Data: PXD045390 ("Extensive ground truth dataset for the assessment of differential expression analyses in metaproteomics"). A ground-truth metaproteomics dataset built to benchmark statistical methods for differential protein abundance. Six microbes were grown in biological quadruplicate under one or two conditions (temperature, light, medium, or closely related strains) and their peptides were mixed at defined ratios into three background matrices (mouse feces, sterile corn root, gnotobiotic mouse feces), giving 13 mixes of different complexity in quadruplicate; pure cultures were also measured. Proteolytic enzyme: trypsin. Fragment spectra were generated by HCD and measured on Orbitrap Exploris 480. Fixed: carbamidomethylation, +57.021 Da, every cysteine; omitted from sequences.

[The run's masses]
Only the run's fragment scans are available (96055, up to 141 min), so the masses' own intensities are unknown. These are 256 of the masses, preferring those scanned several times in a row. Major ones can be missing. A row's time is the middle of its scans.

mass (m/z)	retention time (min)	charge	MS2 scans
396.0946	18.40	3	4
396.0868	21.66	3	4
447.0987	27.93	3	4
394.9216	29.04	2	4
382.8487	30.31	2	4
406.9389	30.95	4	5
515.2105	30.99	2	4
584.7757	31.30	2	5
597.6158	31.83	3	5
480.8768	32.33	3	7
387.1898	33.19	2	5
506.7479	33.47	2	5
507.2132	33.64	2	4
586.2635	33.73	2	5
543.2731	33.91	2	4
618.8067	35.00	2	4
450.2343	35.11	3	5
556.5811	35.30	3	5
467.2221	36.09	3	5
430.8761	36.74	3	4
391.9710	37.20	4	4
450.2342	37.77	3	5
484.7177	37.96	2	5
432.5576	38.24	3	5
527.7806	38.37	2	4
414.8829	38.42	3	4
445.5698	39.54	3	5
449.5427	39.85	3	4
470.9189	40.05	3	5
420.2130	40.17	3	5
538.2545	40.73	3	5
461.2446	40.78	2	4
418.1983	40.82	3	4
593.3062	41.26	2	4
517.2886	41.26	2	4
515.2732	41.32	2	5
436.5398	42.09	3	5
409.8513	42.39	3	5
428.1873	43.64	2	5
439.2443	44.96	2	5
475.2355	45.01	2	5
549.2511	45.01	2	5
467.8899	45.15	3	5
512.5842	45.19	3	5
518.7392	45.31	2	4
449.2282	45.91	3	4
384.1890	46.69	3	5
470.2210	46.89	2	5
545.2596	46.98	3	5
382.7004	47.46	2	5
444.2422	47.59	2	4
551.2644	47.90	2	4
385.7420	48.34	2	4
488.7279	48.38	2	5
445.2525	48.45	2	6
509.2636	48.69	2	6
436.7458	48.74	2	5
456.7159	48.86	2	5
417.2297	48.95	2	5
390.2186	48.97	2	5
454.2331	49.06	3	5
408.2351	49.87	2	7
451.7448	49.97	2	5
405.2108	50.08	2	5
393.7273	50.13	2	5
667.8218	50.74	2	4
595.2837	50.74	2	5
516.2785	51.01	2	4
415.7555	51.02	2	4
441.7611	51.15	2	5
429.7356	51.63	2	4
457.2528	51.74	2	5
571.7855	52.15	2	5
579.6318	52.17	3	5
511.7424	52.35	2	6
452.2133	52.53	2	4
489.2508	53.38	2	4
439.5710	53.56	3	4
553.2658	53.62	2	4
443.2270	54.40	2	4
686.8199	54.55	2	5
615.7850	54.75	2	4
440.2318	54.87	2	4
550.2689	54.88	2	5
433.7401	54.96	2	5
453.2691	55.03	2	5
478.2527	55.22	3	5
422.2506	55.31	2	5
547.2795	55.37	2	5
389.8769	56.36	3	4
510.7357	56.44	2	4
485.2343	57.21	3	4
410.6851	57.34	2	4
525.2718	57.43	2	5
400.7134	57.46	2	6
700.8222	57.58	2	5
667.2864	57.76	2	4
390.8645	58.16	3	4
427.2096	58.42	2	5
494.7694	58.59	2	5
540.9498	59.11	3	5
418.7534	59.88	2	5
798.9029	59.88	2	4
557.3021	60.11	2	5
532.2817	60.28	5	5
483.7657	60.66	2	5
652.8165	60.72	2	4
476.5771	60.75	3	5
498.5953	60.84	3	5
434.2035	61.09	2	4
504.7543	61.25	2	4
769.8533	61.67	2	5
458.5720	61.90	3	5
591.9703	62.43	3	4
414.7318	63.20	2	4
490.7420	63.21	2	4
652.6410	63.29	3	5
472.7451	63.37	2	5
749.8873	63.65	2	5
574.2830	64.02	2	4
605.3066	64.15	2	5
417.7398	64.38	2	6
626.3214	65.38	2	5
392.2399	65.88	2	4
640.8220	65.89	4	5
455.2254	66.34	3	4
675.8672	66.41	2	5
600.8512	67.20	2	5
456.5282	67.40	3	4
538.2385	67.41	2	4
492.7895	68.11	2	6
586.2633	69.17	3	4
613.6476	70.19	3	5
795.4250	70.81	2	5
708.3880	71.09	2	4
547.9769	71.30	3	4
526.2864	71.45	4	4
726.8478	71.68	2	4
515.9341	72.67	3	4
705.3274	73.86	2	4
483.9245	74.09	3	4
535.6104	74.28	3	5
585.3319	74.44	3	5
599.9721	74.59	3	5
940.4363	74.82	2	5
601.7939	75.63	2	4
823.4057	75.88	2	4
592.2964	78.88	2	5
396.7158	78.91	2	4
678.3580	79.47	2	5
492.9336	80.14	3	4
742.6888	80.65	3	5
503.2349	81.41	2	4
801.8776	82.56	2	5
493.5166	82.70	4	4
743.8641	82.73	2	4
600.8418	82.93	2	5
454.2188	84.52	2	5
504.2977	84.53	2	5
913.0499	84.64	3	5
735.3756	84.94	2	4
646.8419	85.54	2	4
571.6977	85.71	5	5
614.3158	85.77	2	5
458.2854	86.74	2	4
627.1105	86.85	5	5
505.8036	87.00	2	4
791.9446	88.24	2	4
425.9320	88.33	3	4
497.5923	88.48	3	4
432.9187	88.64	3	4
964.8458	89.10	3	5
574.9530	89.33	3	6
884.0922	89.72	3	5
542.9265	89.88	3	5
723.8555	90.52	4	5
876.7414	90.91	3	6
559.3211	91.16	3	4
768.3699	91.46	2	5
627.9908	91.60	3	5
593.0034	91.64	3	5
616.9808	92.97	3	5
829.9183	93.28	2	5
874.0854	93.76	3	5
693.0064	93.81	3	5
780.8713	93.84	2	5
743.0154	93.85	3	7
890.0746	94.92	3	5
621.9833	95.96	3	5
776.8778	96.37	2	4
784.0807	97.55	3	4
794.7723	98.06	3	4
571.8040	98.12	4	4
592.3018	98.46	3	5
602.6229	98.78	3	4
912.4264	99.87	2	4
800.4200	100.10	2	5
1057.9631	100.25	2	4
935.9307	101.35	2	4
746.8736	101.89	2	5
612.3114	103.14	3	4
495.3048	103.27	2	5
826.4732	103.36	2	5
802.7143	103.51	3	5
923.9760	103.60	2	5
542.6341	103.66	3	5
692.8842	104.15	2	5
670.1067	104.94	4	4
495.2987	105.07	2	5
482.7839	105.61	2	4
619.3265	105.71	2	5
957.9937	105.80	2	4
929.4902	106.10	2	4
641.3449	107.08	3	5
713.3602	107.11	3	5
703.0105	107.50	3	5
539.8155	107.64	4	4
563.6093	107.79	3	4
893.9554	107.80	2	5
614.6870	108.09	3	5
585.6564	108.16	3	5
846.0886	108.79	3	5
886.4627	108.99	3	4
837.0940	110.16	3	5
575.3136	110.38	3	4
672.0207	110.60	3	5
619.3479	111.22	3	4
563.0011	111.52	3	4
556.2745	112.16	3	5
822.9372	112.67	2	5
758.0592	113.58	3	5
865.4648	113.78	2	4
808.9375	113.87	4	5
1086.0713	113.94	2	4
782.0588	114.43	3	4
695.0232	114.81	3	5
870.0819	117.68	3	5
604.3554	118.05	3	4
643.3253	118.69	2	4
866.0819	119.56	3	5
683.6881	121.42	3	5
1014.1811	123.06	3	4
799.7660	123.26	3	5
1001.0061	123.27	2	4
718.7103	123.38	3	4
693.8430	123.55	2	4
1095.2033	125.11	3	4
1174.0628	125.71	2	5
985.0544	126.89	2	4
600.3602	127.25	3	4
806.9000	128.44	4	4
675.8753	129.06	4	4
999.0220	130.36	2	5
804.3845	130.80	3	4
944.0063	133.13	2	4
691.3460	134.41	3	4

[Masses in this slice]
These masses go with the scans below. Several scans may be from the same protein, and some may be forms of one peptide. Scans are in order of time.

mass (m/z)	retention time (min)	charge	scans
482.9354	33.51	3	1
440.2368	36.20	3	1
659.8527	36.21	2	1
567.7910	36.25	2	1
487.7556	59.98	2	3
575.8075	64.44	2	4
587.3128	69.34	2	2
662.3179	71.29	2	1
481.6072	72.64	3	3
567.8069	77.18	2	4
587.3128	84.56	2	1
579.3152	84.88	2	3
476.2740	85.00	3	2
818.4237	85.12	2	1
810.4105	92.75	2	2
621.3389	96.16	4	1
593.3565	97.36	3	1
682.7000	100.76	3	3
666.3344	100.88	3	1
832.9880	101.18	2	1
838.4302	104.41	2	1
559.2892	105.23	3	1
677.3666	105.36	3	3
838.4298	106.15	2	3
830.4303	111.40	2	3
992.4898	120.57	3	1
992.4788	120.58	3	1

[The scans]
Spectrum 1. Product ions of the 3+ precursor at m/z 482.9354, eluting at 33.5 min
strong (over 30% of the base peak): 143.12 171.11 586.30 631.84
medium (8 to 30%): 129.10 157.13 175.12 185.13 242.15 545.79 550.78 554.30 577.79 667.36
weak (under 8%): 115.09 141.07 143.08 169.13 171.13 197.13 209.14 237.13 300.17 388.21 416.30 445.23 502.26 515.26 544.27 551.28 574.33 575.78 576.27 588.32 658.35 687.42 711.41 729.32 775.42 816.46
Fragment assignments:
y5+ 574.33
y6+ 687.42
y7+ 816.46
y11++ 588.32
y12++ 631.84
y13++ 667.36
b2+ 185.13
y1-H2O+ 129.10
y13-H2O++ 658.35
a2+ 157.13
Top candidate: IASSSGKEIEAARK [very likely]
From: Polyribonucleotide nucleotidyltransferase (pnp, Q1MN44, Rhizobium johnstonii)

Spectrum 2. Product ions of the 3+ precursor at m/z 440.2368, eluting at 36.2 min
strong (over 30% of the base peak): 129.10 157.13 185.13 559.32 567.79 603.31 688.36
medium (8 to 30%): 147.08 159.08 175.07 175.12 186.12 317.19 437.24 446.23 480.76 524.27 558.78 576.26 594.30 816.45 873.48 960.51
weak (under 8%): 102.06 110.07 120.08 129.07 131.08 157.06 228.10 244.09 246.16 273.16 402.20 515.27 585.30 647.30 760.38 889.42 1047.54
Compared with scan 1, the neutral mass is about 128.10 Da lighter. Recurring here: that scan's b2+. Shifted by that mass, divided by the ion's charge: that scan's y5+ to 446.23 (y4+ here), y6+ to 559.32 (y5+ here), y7+ to 688.36 (y6+ here), y11++ to 524.27 (y10++ here), y12++ to 567.79 (y11++ here).
Fragment assignments:
y1+ 175.12
y2+ 246.16
y3+ 317.19
y4+ 446.23
y5+ 559.32
y6+ 688.36
y7+ 816.45
y9+ 960.51
y9++ 480.76
y10+ 1047.54
y10++ 524.27
y11++ 567.79
y12++ 603.31
b2+ 185.13
b8+ 760.38
b9+ 873.48
y10-H2O++ 515.27
y11-H2O++ 558.78
y12-H2O++ 594.30
a2+ 157.13
int AS-CO 131.08
int SS-CO 147.08
int SS-H2O 157.06
int AS 159.08
int SS 175.07
int GK 186.12
int SGK 273.16
int SGKE 402.20
imm(E) 102.06
Top candidate: IASSSGKEIEAAR [near certain]
From: Polyribonucleotide nucleotidyltransferase (pnp, Q1MN44, Rhizobium johnstonii)

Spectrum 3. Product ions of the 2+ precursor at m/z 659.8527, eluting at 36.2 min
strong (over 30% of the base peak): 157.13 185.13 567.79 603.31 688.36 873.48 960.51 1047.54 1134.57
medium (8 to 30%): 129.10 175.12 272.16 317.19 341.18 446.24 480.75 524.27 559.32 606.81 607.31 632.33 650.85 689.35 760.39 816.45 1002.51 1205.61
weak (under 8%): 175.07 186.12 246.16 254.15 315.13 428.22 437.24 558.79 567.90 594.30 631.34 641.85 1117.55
The same neutral mass as scan 2, at another charge and at about the same time. Shared peaks include scan 2's y6+, y7+, y9+, y9++, y10+, y10++, y11++ and y12++.
Fragment assignments:
y1+ 175.12
y2+ 246.16
y3+ 317.19
y4+ 446.24
y5+ 559.32
y6+ 688.36
y7+ 816.45
y9+ 960.51
y9++ 480.75
y10+ 1047.54
y10++ 524.27
y11+ 1134.57
y11++ 567.79
y12+ 1205.61
y12++ 603.31
b2+ 185.13
b3+ 272.16
b7+ 631.34
b8+ 760.39
b10+ 1002.51
y11-NH3+ 1117.55
y11-H2O++ 558.79
y12-H2O++ 594.30
b3-H2O+ 254.15
b4-H2O+ 341.18
b5-H2O+ 428.22
a2+ 157.13
precursor-H2O++ 650.85
int SS 175.07
int GK 186.12
Top candidate: IASSSGKEIEAAR [near certain]
From: Polyribonucleotide nucleotidyltransferase (pnp, Q1MN44, Rhizobium johnstonii)

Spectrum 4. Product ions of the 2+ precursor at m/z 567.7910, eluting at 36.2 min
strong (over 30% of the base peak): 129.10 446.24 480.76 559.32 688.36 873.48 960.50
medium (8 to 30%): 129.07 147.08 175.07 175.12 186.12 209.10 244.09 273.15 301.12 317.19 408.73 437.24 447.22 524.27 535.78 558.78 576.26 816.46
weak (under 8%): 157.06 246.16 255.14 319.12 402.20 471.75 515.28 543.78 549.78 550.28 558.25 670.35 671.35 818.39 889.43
Relative to scan 2, this peptide measures about 184.12 Da lighter. Shared peaks include scan 2's y3+, y4+, y5+, y6+, y7+, y9+, y9++ and y10++. Shifted by that mass: scan 2's b8+ to 576.26 (b6+ here).
Fragment assignments:
y1+ 175.12
y2+ 246.16
y3+ 317.19
y4+ 446.24
y5+ 559.32
y6+ 688.36
y7+ 816.46
y7++ 408.73
y8+ 873.48
y8++ 437.24
y9+ 960.50
y9++ 480.76
y10++ 524.27
b2+ 175.07
b4+ 319.12
b5+ 447.22
b6+ 576.26
b8+ 818.39
b9+ 889.43
y6-H2O+ 670.35
y9-H2O++ 471.75
b2-H2O+ 157.06
b3-H2O+ 244.09
b4-H2O+ 301.12
b6-H2O+ 558.25
a2+ 147.08
precursor-H2O++ 558.78
int GK 186.12
int SGK-H2O 255.14
int SGK 273.15
int SGKE 402.20
Top candidate: SSSGKEIEAAR [near certain]
From: Polyribonucleotide nucleotidyltransferase (pnp, Q1MN44, Rhizobium johnstonii)

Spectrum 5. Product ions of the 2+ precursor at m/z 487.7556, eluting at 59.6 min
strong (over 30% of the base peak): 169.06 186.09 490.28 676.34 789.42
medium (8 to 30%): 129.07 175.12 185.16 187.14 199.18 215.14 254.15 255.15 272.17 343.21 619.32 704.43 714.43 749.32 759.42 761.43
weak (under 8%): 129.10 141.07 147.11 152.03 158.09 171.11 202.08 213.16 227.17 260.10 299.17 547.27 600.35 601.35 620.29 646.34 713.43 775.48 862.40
Fragment assignments:
y1+ 175.12
y2+ 272.17
y3+ 343.21
y4+ 490.28
y5+ 619.32
y6+ 676.34
y7+ 789.42
b2+ 186.09
b3+ 299.17
y2-NH3+ 255.15
b2-NH3+ 169.06
a2+ 158.09
int LG 171.11
Top candidate: GQLGEFAPR [near certain]
From: Polyribonucleotide nucleotidyltransferase (pnp, Q1MN44, Rhizobium johnstonii)

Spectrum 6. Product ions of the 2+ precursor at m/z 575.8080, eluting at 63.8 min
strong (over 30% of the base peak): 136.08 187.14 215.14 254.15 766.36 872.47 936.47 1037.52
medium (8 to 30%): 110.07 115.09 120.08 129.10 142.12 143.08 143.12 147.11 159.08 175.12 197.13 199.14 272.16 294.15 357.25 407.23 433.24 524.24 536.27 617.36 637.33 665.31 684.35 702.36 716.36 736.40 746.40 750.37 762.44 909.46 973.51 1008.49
Fragment assignments:
y1+ 147.11
y2+ 294.15
y3+ 407.23
y4+ 536.27
y5+ 665.31
y6+ 766.36
y8+ 936.47
y9+ 1037.52
b2+ 215.14
b3+ 272.16
y1-H2O+ 129.10
y6-CH4SO+ 702.36
y8-CH4SO+ 872.47
y9-CH4SO+ 973.51
b2-H2O+ 197.13
b3-H2O+ 254.15
a2+ 187.14
int TG 159.08
Top candidate: ITGITEEIM(ox)K [near certain]
From: Polyribonucleotide nucleotidyltransferase (pnp, Q1MN44, Rhizobium johnstonii)
Probable second peptide in the scan: ELYEAISQAK (2+), giving y4+ 433.24, y6+ 617.36, y7+ 746.40, y8+ 909.46

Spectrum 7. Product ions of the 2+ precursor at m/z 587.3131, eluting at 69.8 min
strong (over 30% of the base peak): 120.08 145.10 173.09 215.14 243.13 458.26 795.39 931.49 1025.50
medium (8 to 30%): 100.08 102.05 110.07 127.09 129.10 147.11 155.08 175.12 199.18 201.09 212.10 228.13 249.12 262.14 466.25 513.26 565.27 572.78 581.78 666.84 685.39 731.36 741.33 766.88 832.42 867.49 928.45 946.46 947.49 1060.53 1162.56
Fragment assignments:
y1+ 147.11
y2+ 262.14
y4+ 458.26
y6+ 685.39
y7+ 832.42
y8+ 931.49
y8++ 466.25
y9+ 1060.53
b2+ 243.13
y1-H2O+ 129.10
y8-CH4SO+ 867.49
a2+ 215.14
imm(E) 102.05
Top candidate: IEVM(ox)NIPVDK [near certain]
From: Polyribonucleotide nucleotidyltransferase (pnp, Q1MN44, Rhizobium johnstonii)

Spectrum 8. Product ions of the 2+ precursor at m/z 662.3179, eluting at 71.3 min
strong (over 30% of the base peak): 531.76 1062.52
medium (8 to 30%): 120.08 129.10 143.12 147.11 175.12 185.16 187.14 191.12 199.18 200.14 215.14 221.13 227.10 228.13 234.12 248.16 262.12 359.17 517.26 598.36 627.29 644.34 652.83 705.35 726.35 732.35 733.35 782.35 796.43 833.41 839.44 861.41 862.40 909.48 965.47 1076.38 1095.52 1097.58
Fragment assignments:
y1+ 175.12
y7+ 705.35
y9+ 965.47
y10+ 1062.52
y10++ 531.76
b2+ 262.12
b3+ 359.17
b8+ 862.40
a2+ 234.12
imm(F) 120.08
Top candidate: NFPPYSVGETGR [likely]
From: Polyribonucleotide nucleotidyltransferase (pnp, Q1MN44, Rhizobium johnstonii), if the peptide is right

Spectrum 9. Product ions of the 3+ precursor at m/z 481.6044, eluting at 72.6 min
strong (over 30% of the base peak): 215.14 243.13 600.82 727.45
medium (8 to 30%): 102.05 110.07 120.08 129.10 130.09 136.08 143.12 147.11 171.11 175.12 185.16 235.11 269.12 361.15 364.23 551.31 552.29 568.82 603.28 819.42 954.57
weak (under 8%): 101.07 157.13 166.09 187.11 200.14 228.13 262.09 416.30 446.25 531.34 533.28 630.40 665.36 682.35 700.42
Relative to scan 7, this peptide measures about 269.18 Da heavier. Shared peaks include scan 7's b2+. Moved by the same mass: that scan's y1+ to 416.30 (y3+ here), y4+ to 727.45 (y6+ here), y6+ to 954.57 (y8+ here).
Fragment assignments:
y1+ 175.12
y3+ 416.30
y5+ 630.40
y6+ 727.45
y6++ 364.23
y8+ 954.57
y9++ 551.31
y11++ 665.36
b2+ 243.13
b5+ 603.28
y3-NH3++ 200.14
a2+ 215.14
int NI 228.13
int M(ox)N 262.09
int VM(ox)N 361.15
imm(E) 102.05
Top candidate: IEVM(ox)NIPVDKIR [near certain]
From: Polyribonucleotide nucleotidyltransferase (pnp, Q1MN44, Rhizobium johnstonii)

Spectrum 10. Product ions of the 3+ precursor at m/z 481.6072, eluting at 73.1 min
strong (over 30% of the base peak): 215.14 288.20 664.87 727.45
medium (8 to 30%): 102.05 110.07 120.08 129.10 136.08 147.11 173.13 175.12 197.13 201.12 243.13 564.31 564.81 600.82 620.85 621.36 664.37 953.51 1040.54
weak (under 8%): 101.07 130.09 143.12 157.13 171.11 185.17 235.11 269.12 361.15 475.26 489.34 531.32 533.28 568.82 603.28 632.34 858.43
The same precursor as scan 9 and at about the same time. Recurring here: that scan's b2+, b5+, y1+ and y6+.
Fragment assignments:
y1+ 175.12
y2+ 288.20
y4+ 531.32
y6+ 727.45
b2+ 243.13
b5+ 603.28
a2+ 215.14
int VM(ox)N 361.15
imm(E) 102.05
Top candidate: IEVM(ox)NIPVDKIR [near certain]
From: Polyribonucleotide nucleotidyltransferase (pnp, Q1MN44, Rhizobium johnstonii)

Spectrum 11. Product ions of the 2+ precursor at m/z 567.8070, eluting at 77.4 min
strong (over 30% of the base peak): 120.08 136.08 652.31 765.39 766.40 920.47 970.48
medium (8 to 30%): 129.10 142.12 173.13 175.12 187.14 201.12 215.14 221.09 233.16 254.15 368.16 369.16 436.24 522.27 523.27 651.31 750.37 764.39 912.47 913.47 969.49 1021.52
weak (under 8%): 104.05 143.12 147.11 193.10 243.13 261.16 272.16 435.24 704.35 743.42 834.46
Relative to scan 6, this peptide measures about 16.00 Da lighter. The peaks in common include that scan's b2+, b3+ and y1+. Shifted by that mass: that scan's y6+ to 750.37, y8+ to 920.47, y9+ to 1021.52.
Fragment assignments:
y1+ 147.11
y6+ 750.37
y8+ 920.47
y9+ 1021.52
b2+ 215.14
b3+ 272.16
y1-H2O+ 129.10
b3-H2O+ 254.15
b9-H2O+ 970.48
a2+ 187.14
imm(M) 104.05
Top candidate: ITGITEEIMK [near certain]
From: Polyribonucleotide nucleotidyltransferase (pnp, Q1MN44, Rhizobium johnstonii)
Probable second peptide in the scan: YGFIESPYR (2+), giving y1+ 175.12, b2+ 221.09, b3+ 368.16, y3+ 435.24, y4+ 522.27, y5+ 651.31, y6+ 764.39

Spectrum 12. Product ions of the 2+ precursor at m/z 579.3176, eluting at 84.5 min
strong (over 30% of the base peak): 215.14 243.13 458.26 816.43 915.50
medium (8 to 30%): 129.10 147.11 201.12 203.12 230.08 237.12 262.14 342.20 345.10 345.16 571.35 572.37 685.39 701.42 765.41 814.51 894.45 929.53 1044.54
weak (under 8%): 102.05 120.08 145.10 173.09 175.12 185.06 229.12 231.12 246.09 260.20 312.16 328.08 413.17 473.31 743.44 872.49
Relative to scan 7, this peptide measures about 15.99 Da lighter. Shared peaks include that scan's b2+, y1+, y2+, y4+ and y6+. Moved by the same mass: that scan's y7+ to 816.43, y8+ to 915.50, y9+ to 1044.54.
Fragment assignments:
y1+ 147.11
y2+ 262.14
y4+ 458.26
y5+ 571.35
y6+ 685.39
y7+ 816.43
y8+ 915.50
y9+ 1044.54
b2+ 243.13
b3+ 342.20
y1-H2O+ 129.10
a2+ 215.14
int EV-CO 201.12
int VM-CO 203.12
int EV 229.12
int VM 231.12
int MN 246.09
int PVD 312.16
int VMN 345.16
imm(E) 102.05
Top candidate: IEVMNIPVDK [near certain]
From: Polyribonucleotide nucleotidyltransferase (pnp, Q1MN44, Rhizobium johnstonii)
Probable second peptide in the scan: DNDLEVNVLK (2+), giving b2+ 230.08, y2+ 260.20, b3+ 345.10, y4+ 473.31, y5+ 572.37, y6+ 701.42, y7+ 814.51, y8+ 929.53

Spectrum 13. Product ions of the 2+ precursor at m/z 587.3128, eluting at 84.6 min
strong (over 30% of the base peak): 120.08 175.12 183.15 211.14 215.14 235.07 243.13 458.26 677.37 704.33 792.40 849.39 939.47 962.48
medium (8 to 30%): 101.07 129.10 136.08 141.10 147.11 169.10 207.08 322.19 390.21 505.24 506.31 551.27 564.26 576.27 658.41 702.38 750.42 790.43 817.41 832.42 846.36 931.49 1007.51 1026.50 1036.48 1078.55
Same precursor as scan 7, but 15 min later. Recurring here: that scan's b2+, y1+, y4+, y7+ and y8+.
Fragment assignments:
y1+ 147.11
y4+ 458.26
y7+ 832.42
y8+ 931.49
b2+ 243.13
y1-H2O+ 129.10
a2+ 215.14
Top candidate: IEVM(ox)NIPVDK [very likely]
From: Polyribonucleotide nucleotidyltransferase (pnp, Q1MN44, Rhizobium johnstonii)

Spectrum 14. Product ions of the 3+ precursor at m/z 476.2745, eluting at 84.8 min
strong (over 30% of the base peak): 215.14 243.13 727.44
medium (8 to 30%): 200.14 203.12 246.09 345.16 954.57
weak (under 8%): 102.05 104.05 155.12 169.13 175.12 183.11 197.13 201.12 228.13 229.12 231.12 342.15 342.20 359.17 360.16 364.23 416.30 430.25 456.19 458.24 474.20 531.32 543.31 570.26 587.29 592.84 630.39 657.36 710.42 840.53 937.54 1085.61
Relative to scan 9, this peptide measures about 15.99 Da lighter. Recurring here: scan 9's b2+, y1+, y3+, y5+, y6+, y6++ and y8+. Moved by the same mass, divided by the ion's charge: that scan's b5+ to 587.29, y9++ to 543.31, y11++ to 657.36.
Fragment assignments:
y1+ 175.12
y3+ 416.30
y4+ 531.32
y5+ 630.39
y6+ 727.44
y6++ 364.23
y7+ 840.53
y8+ 954.57
y9+ 1085.61
y9++ 543.31
y10++ 592.84
y11++ 657.36
b2+ 243.13
b3+ 342.20
b5+ 587.29
y3-NH3++ 200.14
y6-NH3+ 710.42
y8-NH3+ 937.54
b5-NH3+ 570.26
a2+ 215.14
int PV-CO 169.13
int PV 197.13
int EV-CO 201.12
int VM-CO 203.12
int NI 228.13
int EV 229.12
int VM 231.12
int MN 246.09
int EVM-H2O 342.15
int VMN 345.16
int MNI 359.17
int EVM 360.16
int VMNI 458.24
int EVMN 474.20
imm(E) 102.05
imm(M) 104.05
Top candidate: IEVMNIPVDKIR [near certain]
From: Polyribonucleotide nucleotidyltransferase (pnp, Q1MN44, Rhizobium johnstonii)

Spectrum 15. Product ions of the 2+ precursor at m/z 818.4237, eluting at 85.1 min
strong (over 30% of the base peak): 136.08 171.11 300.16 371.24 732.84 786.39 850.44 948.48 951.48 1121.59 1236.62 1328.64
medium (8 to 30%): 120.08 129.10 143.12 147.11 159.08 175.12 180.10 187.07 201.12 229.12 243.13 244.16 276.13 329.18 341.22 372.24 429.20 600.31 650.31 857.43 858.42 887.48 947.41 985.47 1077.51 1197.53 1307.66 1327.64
Fragment assignments:
y1+ 147.11
y5+ 650.31
y7+ 850.44
y8+ 951.48
y10+ 1121.59
y11+ 1236.62
y12+ 1307.66
b2+ 171.11
b4+ 329.18
b9+ 786.39
y1-H2O+ 129.10
y8-CH4SO+ 887.48
a2+ 143.12
Top candidate: VAGTADGITSLQM(ox)DIK [very likely]
From: Polyribonucleotide nucleotidyltransferase (pnp, Q1MN44, Rhizobium johnstonii)

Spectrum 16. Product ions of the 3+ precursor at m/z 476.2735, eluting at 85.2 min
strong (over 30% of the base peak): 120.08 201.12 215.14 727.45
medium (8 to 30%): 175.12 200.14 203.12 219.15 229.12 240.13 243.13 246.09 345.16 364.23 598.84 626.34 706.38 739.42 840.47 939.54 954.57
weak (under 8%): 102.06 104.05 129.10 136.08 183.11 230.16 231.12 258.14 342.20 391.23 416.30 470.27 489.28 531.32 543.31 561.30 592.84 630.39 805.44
The same precursor as scan 14 and at about the same time. Shared peaks include scan 14's y3+, y4+, y5+, y6+, y6++, y8+, y9++ and y10++.
Fragment assignments:
y1+ 175.12
y3+ 416.30
y4+ 531.32
y5+ 630.39
y6+ 727.45
y6++ 364.23
y8+ 954.57
y9++ 543.31
y10++ 592.84
b2+ 243.13
b3+ 342.20
y3-NH3++ 200.14
a2+ 215.14
precursor-H2O+++ 470.27
int VMN 345.16
imm(E) 102.06
imm(M) 104.05
Top candidate: IEVMNIPVDKIR [near certain]
From: Polyribonucleotide nucleotidyltransferase (pnp, Q1MN44, Rhizobium johnstonii)

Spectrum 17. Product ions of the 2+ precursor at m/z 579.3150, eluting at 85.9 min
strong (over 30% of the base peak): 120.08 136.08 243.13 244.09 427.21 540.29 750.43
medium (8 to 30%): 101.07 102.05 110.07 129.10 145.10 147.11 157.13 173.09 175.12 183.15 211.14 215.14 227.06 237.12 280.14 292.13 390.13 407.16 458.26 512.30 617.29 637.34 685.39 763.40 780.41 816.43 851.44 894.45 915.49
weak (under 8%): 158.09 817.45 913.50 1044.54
The same precursor as scan 12. Shared peaks include that scan's b2+, y1+, y4+, y6+, y7+, y8+ and y9+.
Fragment assignments:
y1+ 147.11
y4+ 458.26
y6+ 685.39
y7+ 816.43
y8+ 915.49
y9+ 1044.54
b2+ 243.13
y1-H2O+ 129.10
a2+ 215.14
imm(E) 102.05
Top candidate: IEVMNIPVDK [near certain]
From: Polyribonucleotide nucleotidyltransferase (pnp, Q1MN44, Rhizobium johnstonii)

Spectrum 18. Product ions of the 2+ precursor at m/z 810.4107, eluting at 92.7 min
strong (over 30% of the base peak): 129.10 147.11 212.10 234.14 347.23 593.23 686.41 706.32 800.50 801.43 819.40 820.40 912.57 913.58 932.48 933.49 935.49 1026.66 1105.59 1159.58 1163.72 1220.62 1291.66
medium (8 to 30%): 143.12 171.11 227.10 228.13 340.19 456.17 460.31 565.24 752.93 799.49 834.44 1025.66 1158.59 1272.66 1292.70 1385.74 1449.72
Relative to scan 15, the neutral mass is about 16.03 Da lighter. The peaks in common include scan 15's b2+ and y1+. Moved by the same mass: scan 15's y10+ to 1105.59, y11+ to 1220.62, y12+ to 1291.66.
Fragment assignments:
y1+ 147.11
y7+ 834.44
y8+ 935.49
y10+ 1105.59
y11+ 1220.62
y12+ 1291.66
y14+ 1449.72
b2+ 171.11
b3+ 228.13
y1-H2O+ 129.10
a2+ 143.12
Top candidate: VAGTADGITSLQMDIK [very likely]
From: Polyribonucleotide nucleotidyltransferase (pnp, Q1MN44, Rhizobium johnstonii)
Probable second peptide in the scan: NPDEHIILPEIISK (2+), giving b2+ 212.10, y2+ 234.14, y3+ 347.23, b4+ 456.17, y4+ 460.31, b5+ 593.23, y6+ 686.41, b6+ 706.32, y7+ 799.49, b7+ 819.40, y8+ 912.57, b8+ 932.48, y9+ 1025.66

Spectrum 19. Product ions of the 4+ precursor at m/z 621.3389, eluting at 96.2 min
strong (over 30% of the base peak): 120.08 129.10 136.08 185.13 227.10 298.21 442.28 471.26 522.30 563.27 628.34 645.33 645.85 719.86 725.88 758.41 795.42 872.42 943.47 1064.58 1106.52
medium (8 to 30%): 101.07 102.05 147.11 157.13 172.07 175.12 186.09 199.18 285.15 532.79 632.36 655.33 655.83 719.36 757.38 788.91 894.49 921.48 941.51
Fragment assignments:
y1+ 147.11
y6+ 632.36
y7+ 795.42
y8+ 894.49
b9+ 1064.58
b9++ 532.79
b11++ 645.85
y1-H2O+ 129.10
int GQV 285.15
imm(Q) 101.07
imm(E) 102.05
imm(Y) 136.08
Top candidate: KWIHSIVAEPEIGQVYEGTVVK [very likely]
From: Polyribonucleotide nucleotidyltransferase (pnp, Q1MN44, Rhizobium johnstonii)
Probable second peptide in the scan: RPIQDFDAYLDQLNR (3+), giving y1+ 175.12, y5+ 645.33, y6+ 758.41, y7+ 921.48, b8+ 943.47, b9+ 1106.52

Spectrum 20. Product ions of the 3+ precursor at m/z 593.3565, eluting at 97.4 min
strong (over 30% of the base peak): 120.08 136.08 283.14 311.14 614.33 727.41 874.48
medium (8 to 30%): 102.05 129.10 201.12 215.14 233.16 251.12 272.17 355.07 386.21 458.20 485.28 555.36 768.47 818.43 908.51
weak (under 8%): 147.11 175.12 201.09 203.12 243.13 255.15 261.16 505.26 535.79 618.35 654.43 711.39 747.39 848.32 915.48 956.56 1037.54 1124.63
Fragment assignments:
y1+ 175.12
y2+ 272.17
y5+ 555.36
y6+ 654.43
y9++ 485.28
y14++ 768.47
b2+ 243.13
b10+ 1124.63
y2-NH3+ 255.15
a2+ 215.14
imm(E) 102.05
Top candidate: LETVRPIVSEVGLLPR [very likely]
From: Polyribonucleotide nucleotidyltransferase (pnp, Q1MN44, Rhizobium johnstonii)

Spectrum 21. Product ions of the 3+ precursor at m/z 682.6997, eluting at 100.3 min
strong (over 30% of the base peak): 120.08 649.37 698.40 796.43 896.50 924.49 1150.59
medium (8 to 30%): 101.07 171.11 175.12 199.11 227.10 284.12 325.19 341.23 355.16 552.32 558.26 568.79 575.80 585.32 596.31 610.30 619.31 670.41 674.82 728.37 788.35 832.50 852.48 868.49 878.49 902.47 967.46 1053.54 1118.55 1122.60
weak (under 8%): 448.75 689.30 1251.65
Fragment assignments:
y1+ 175.12
y4+ 552.32
y5+ 649.37
y5++ 325.19
y6+ 796.43
y7+ 924.49
y8+ 1053.54
y9+ 1150.59
y9++ 575.80
b3+ 341.23
b5+ 585.32
b6+ 698.40
b8+ 896.50
b8++ 448.75
b10+ 1122.60
b8-CH4SO+ 832.50
b8-H2O+ 878.49
a6+ 670.41
int PT-CO 171.11
int PT 199.11
int PE 227.10
int PEQ 355.16
imm(Q) 101.07
imm(F) 120.08
Top candidate: AIRPM(ox)LPTPEQFPYTLR [near certain]
From: Polyribonucleotide nucleotidyltransferase (pnp, Q1MN44, Rhizobium johnstonii)

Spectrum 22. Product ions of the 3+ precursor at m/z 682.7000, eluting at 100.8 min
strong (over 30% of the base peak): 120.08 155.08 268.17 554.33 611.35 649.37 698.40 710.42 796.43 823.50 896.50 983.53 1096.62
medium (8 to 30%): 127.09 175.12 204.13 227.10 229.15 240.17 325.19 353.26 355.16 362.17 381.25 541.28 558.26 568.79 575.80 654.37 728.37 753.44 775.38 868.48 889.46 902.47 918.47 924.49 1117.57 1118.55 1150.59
The same precursor as scan 21 and at about the same time. Shared peaks include scan 21's b8+, y1+, y5+, y5++, y6+, y7+, y9+ and y9++.
Fragment assignments:
y1+ 175.12
y5+ 649.37
y5++ 325.19
y6+ 796.43
y7+ 924.49
y9+ 1150.59
y9++ 575.80
b6+ 698.40
b8+ 896.50
int PEQ 355.16
int PYT 362.17
imm(F) 120.08
Top candidate: AIRPM(ox)LPTPEQFPYTLR [very likely]
From: Polyribonucleotide nucleotidyltransferase (pnp, Q1MN44, Rhizobium johnstonii)
Probable second peptide in the scan: GPILCLVGPPGVGK (2+), giving b2+ 155.08, y2+ 204.13, b3+ 268.17, b4+ 381.25, b5+ 541.28, y6+ 554.33, y7+ 611.35, y8+ 710.42, b7+ 753.44, y9+ 823.50, y10+ 983.53, y11+ 1096.62

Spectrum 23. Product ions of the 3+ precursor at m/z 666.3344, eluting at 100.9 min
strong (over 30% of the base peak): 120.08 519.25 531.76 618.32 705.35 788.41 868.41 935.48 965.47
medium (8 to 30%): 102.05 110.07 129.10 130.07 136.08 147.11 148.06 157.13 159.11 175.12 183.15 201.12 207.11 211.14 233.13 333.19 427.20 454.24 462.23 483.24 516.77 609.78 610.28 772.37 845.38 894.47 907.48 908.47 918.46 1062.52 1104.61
Fragment assignments:
y1+ 175.12
y3+ 333.19
y4+ 462.23
y5+ 519.25
y6+ 618.32
y7+ 705.35
y8+ 868.41
y9+ 965.47
y9++ 483.24
y10+ 1062.52
y10++ 531.76
b6+ 788.41
b7+ 935.48
b8++ 516.77
b7-NH3+ 918.46
a7+ 907.48
imm(E) 102.05
imm(H) 110.07
imm(F) 120.08
imm(Y) 136.08
Top candidate: FLLHYNFPPYSVGETGR [near certain]
From: Polyribonucleotide nucleotidyltransferase (pnp, Q1MN44, Rhizobium johnstonii)

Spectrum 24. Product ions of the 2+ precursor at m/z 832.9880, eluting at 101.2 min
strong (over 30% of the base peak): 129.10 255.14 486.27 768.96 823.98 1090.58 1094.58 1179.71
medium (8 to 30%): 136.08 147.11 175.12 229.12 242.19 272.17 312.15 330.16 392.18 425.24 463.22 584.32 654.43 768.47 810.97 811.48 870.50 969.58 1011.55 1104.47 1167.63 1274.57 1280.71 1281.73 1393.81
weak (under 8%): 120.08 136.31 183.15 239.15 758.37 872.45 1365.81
Against scan 20, this peptide measures about 113.09 Da lighter. The peaks in common include scan 20's y1+, y2+, y6+ and y14++. Shifted by that mass: scan 20's b10+ to 1011.55 (b9+ here).
Fragment assignments:
y1+ 175.12
y2+ 272.17
y6+ 654.43
y8+ 870.50
y9+ 969.58
y11+ 1179.71
y14++ 768.47
b3+ 330.16
b4+ 486.27
b9+ 1011.55
b11+ 1167.63
b11++ 584.32
b12+ 1280.71
b13+ 1393.81
y2-NH3+ 255.14
b3-H2O+ 312.15
a13+ 1365.81
precursor-H2O++ 823.98
int EV 229.12
y14++ isotope 768.96
Top candidate: ETVRPIVSEVGLLPR [near certain]
From: Polyribonucleotide nucleotidyltransferase (pnp, Q1MN44, Rhizobium johnstonii)

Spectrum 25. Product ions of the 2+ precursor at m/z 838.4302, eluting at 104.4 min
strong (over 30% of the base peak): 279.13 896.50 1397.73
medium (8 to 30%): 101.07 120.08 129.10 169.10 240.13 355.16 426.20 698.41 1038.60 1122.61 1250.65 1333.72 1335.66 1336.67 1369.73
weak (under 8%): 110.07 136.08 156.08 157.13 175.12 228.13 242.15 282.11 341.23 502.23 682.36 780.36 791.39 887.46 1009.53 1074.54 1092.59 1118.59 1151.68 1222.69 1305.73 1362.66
Relative to scan 21, the neutral mass is about 370.23 Da lighter. The peaks in common include that scan's b3+, b6+, b8+ and b10+. Shifted by that mass: that scan's y5+ to 279.13 (y2+ here), y6+ to 426.20 (y3+ here), y9+ to 780.36 (y6+ here).
Fragment assignments:
y2+ 279.13
y3+ 426.20
y6+ 780.36
b3+ 341.23
b6+ 698.41
b8+ 896.50
b10+ 1122.61
b11+ 1250.65
b12+ 1397.73
b12-CH4SO+ 1333.72
a2+ 157.13
a12+ 1369.73
int PEQ 355.16
int PEQF 502.23
imm(Q) 101.07
imm(F) 120.08
imm(Y) 136.08
Top candidate: AIRPM(ox)LPTPEQFPY [very likely]
From: Polyribonucleotide nucleotidyltransferase (pnp, Q1MN44, Rhizobium johnstonii)

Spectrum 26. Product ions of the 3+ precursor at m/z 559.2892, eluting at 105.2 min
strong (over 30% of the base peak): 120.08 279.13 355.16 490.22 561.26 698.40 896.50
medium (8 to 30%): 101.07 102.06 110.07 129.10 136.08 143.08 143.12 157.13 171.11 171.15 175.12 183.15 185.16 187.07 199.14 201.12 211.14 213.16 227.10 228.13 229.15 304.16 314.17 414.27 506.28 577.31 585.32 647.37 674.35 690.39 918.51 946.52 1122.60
The same neutral mass as scan 25, in a different charge state. Recurring here: scan 25's b6+, b8+, b10+ and y2+.
Fragment assignments:
y2+ 279.13
b5+ 585.32
b6+ 698.40
b8+ 896.50
b10+ 1122.60
a2+ 157.13
int PEQ 355.16
imm(Q) 101.07
imm(E) 102.06
imm(F) 120.08
imm(Y) 136.08
Top candidate: AIRPM(ox)LPTPEQFPY [very likely]
From: Polyribonucleotide nucleotidyltransferase (pnp, Q1MN44, Rhizobium johnstonii)

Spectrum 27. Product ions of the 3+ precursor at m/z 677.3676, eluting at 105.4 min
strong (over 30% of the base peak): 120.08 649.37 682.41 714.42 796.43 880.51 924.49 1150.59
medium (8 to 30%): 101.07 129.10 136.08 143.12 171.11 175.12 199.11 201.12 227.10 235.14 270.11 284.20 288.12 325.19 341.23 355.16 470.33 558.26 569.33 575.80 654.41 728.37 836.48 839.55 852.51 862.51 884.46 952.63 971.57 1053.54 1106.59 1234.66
Compared with scan 21, this peptide measures about 16.00 Da lighter. Shared peaks include that scan's y1+, y5+, y5++, y6+, y7+, y8+, y9+ and y9++. Shifted by that mass: that scan's b5+ to 569.33, b6+ to 682.41, b8+ to 880.51.
Fragment assignments:
y1+ 175.12
y5+ 649.37
y5++ 325.19
y6+ 796.43
y7+ 924.49
y8+ 1053.54
y9+ 1150.59
y9++ 575.80
b3+ 341.23
b5+ 569.33
b6+ 682.41
b8+ 880.51
b11+ 1234.66
a6+ 654.41
a8+ 852.51
int PT-CO 171.11
int PT 199.11
int PE 227.10
int PEQ 355.16
imm(Q) 101.07
imm(F) 120.08
imm(Y) 136.08
Top candidate: AIRPMLPTPEQFPYTLR [near certain]
From: Polyribonucleotide nucleotidyltransferase (pnp, Q1MN44, Rhizobium johnstonii)

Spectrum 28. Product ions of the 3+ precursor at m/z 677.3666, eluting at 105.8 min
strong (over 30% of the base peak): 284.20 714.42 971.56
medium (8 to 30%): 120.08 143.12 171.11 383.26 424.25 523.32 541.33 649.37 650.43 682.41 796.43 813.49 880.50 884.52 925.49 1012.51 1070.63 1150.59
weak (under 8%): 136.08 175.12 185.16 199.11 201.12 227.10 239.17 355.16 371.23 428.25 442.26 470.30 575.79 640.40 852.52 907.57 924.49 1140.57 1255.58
The same precursor as scan 27 and at about the same time. The peaks in common include scan 27's b6+, b8+, y1+, y5+, y6+, y7+, y9+ and y9++.
Fragment assignments:
y1+ 175.12
y5+ 649.37
y6+ 796.43
y7+ 924.49
y9+ 1150.59
y9++ 575.79
b6+ 682.41
b8+ 880.50
int PEQ 355.16
imm(F) 120.08
imm(Y) 136.08
Top candidate: AIRPMLPTPEQFPYTLR [very likely]
From: Polyribonucleotide nucleotidyltransferase (pnp, Q1MN44, Rhizobium johnstonii)
Probable second peptide in the scan: AVLVSAVPPLM(ox)LK (2+), giving b2+ 171.11, b3+ 284.20, b4+ 383.26, b5+ 470.30, b6+ 541.33, b7+ 640.40, y6+ 714.42, y7+ 813.49, y8+ 884.52, y9+ 971.56, y10+ 1070.63

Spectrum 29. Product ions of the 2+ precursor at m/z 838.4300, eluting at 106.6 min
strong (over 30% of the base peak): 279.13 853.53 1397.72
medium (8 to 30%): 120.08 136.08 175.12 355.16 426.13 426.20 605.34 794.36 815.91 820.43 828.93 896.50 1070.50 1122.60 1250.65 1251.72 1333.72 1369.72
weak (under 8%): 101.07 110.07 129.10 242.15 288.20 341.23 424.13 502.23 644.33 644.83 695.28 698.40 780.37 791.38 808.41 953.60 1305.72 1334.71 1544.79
The same neutral mass as scan 26, at another charge. Shared peaks include that scan's b6+, b8+, b10+ and y2+.
Fragment assignments:
y2+ 279.13
y3+ 426.20
b3+ 341.23
b6+ 698.40
b8+ 896.50
b10+ 1122.60
b11+ 1250.65
b12+ 1397.72
b12-CH4SO+ 1333.72
int PEQ 355.16
int PEQF 502.23
imm(Q) 101.07
imm(F) 120.08
imm(Y) 136.08
Top candidate: AIRPM(ox)LPTPEQFPY [very likely]
From: Polyribonucleotide nucleotidyltransferase (pnp, Q1MN44, Rhizobium johnstonii)

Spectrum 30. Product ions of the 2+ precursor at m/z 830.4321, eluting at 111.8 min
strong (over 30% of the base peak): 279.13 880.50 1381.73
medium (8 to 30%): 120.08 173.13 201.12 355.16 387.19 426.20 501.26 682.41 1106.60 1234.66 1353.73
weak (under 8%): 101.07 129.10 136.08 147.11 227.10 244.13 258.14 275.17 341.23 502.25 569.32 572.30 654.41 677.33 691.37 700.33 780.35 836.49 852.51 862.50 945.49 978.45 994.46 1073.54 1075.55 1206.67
Compared with scan 29, the neutral mass is about 16.00 Da lighter. The peaks in common include that scan's b3+, y2+ and y3+. Moved by the same mass: that scan's b6+ to 682.41, b8+ to 880.50, b10+ to 1106.60, b11+ to 1234.66, b12+ to 1381.73.
Fragment assignments:
y2+ 279.13
y3+ 426.20
y6+ 780.35
y8+ 978.45
b3+ 341.23
b5+ 569.32
b6+ 682.41
b8+ 880.50
b10+ 1106.60
b11+ 1234.66
b12+ 1381.73
b12++ 691.37
y9-H2O+ 1073.54
b8-H2O+ 862.50
a6+ 654.41
a8+ 852.51
a12+ 1353.73
int PE 227.10
int PEQ 355.16
int PTPEQF 700.33
imm(Q) 101.07
imm(F) 120.08
imm(Y) 136.08
Top candidate: AIRPMLPTPEQFPY [near certain]
From: Polyribonucleotide nucleotidyltransferase (pnp, Q1MN44, Rhizobium johnstonii)

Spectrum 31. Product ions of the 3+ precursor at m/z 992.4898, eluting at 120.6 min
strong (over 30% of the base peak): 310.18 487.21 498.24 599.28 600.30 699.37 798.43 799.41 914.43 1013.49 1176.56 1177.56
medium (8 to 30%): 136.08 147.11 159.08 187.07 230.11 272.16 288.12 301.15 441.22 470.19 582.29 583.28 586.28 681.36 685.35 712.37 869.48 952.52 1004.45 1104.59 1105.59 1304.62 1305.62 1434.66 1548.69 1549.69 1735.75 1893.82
Fragment assignments:
y1+ 147.11
y2+ 310.18
y3+ 441.22
y4+ 498.24
y5+ 599.28
y6+ 712.37
y8+ 914.43
y9+ 1013.49
y10+ 1176.56
y11+ 1304.62
y13+ 1548.69
b2+ 187.07
b3+ 288.12
b5+ 487.21
b6+ 600.30
b7+ 699.37
b8+ 798.43
b9+ 869.48
b5-NH3+ 470.19
b6-H2O+ 582.29
b6-NH3+ 583.28
b7-H2O+ 681.36
b10-H2O+ 952.52
a2+ 159.08
int TQ 230.11
int VAT 272.16
int TQA 301.15
imm(Y) 136.08
y10+ isotope 1177.56
y11+ isotope 1305.62
y13+ isotope 1549.69
Top candidate: GETQAIVVATLGTGEDEQYVDSLTGMYK [very likely]
From: Polyribonucleotide nucleotidyltransferase (pnp, Q1MN44, Rhizobium johnstonii)

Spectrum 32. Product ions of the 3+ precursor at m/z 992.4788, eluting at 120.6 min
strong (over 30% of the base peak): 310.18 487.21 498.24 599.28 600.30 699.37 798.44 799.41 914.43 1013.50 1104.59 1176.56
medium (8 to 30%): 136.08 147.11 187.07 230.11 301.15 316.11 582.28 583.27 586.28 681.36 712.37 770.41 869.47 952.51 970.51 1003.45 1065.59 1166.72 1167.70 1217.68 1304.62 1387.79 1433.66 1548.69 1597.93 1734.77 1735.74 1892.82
Same precursor as scan 31 and at about the same time. The peaks in common include that scan's y4+, y5+, y6+, y8+, y9+, y10+, y11+ and y13+.
Fragment assignments:
y1+ 147.11
y2+ 310.18
y4+ 498.24
y5+ 599.28
y6+ 712.37
y8+ 914.43
y9+ 1013.50
y10+ 1176.56
y11+ 1304.62
y12+ 1433.66
y13+ 1548.69
y17+ 1892.82
y18++ 1003.45
b2+ 187.07
b5+ 487.21
b6+ 600.30
b7+ 699.37
b8+ 798.44
b9+ 869.47
b10+ 970.51
b6-H2O+ 582.28
b6-NH3+ 583.27
b7-H2O+ 681.36
b10-H2O+ 952.51
b11-H2O+ 1065.59
int TQ 230.11
int TQA 301.15
imm(Y) 136.08
Top candidate: GETQAIVVATLGTGEDEQYVDSLTGMYK [near certain]
From: Polyribonucleotide nucleotidyltransferase (pnp, Q1MN44, Rhizobium johnstonii)

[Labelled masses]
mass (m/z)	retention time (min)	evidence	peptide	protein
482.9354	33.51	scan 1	IASSSGKEIEAARK	pnp
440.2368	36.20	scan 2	IASSSGKEIEAAR	pnp
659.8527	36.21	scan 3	IASSSGKEIEAAR	pnp
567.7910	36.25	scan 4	SSSGKEIEAAR	pnp
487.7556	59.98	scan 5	GQLGEFAPR	pnp
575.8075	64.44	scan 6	ITGITEEIM(ox)K	pnp
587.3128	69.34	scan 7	IEVM(ox)NIPVDK	pnp
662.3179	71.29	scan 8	NFPPYSVGETGR (uncertain)	pnp, if the peptide is right
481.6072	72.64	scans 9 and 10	IEVM(ox)NIPVDKIR	pnp
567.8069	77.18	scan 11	ITGITEEIMK	pnp
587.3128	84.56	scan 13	IEVM(ox)NIPVDK	pnp
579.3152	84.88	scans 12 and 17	IEVMNIPVDK	pnp
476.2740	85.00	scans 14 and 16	IEVMNIPVDKIR	pnp
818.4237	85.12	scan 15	VAGTADGITSLQM(ox)DIK	pnp
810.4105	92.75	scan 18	VAGTADGITSLQMDIK	pnp
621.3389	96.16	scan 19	KWIHSIVAEPEIGQVYEGTVVK	pnp
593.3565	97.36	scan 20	LETVRPIVSEVGLLPR	pnp
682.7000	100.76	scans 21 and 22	AIRPM(ox)LPTPEQFPYTLR	pnp
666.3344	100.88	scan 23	FLLHYNFPPYSVGETGR	pnp
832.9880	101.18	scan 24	ETVRPIVSEVGLLPR	pnp
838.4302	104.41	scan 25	AIRPM(ox)LPTPEQFPY	pnp
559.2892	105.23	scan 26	AIRPM(ox)LPTPEQFPY	pnp
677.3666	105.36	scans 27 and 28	AIRPMLPTPEQFPYTLR	pnp
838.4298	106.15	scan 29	AIRPM(ox)LPTPEQFPY	pnp
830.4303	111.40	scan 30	AIRPMLPTPEQFPY	pnp
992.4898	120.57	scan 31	GETQAIVVATLGTGEDEQYVDSLTGMYK	pnp
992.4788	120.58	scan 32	GETQAIVVATLGTGEDEQYVDSLTGMYK	pnp

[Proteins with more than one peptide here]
- Scans 1, 2, 3, 4, 5, 6, 7, 9, 10, 11, 12, 13, 14, 15, 16, 17, 18, 19, 20, 21, 22, 23, 24, 25, 26, 27, 28, 29, 30, 31 and 32: 15 peptides of Polyribonucleotide nucleotidyltransferase (pnp, Q1MN44, Rhizobium johnstonii). These scans cover residues 322-337, 347-374, 377-393, 411-427, 496-521, 547-567 and 598-632 of its 712 residues. Scan 8 may belong here too.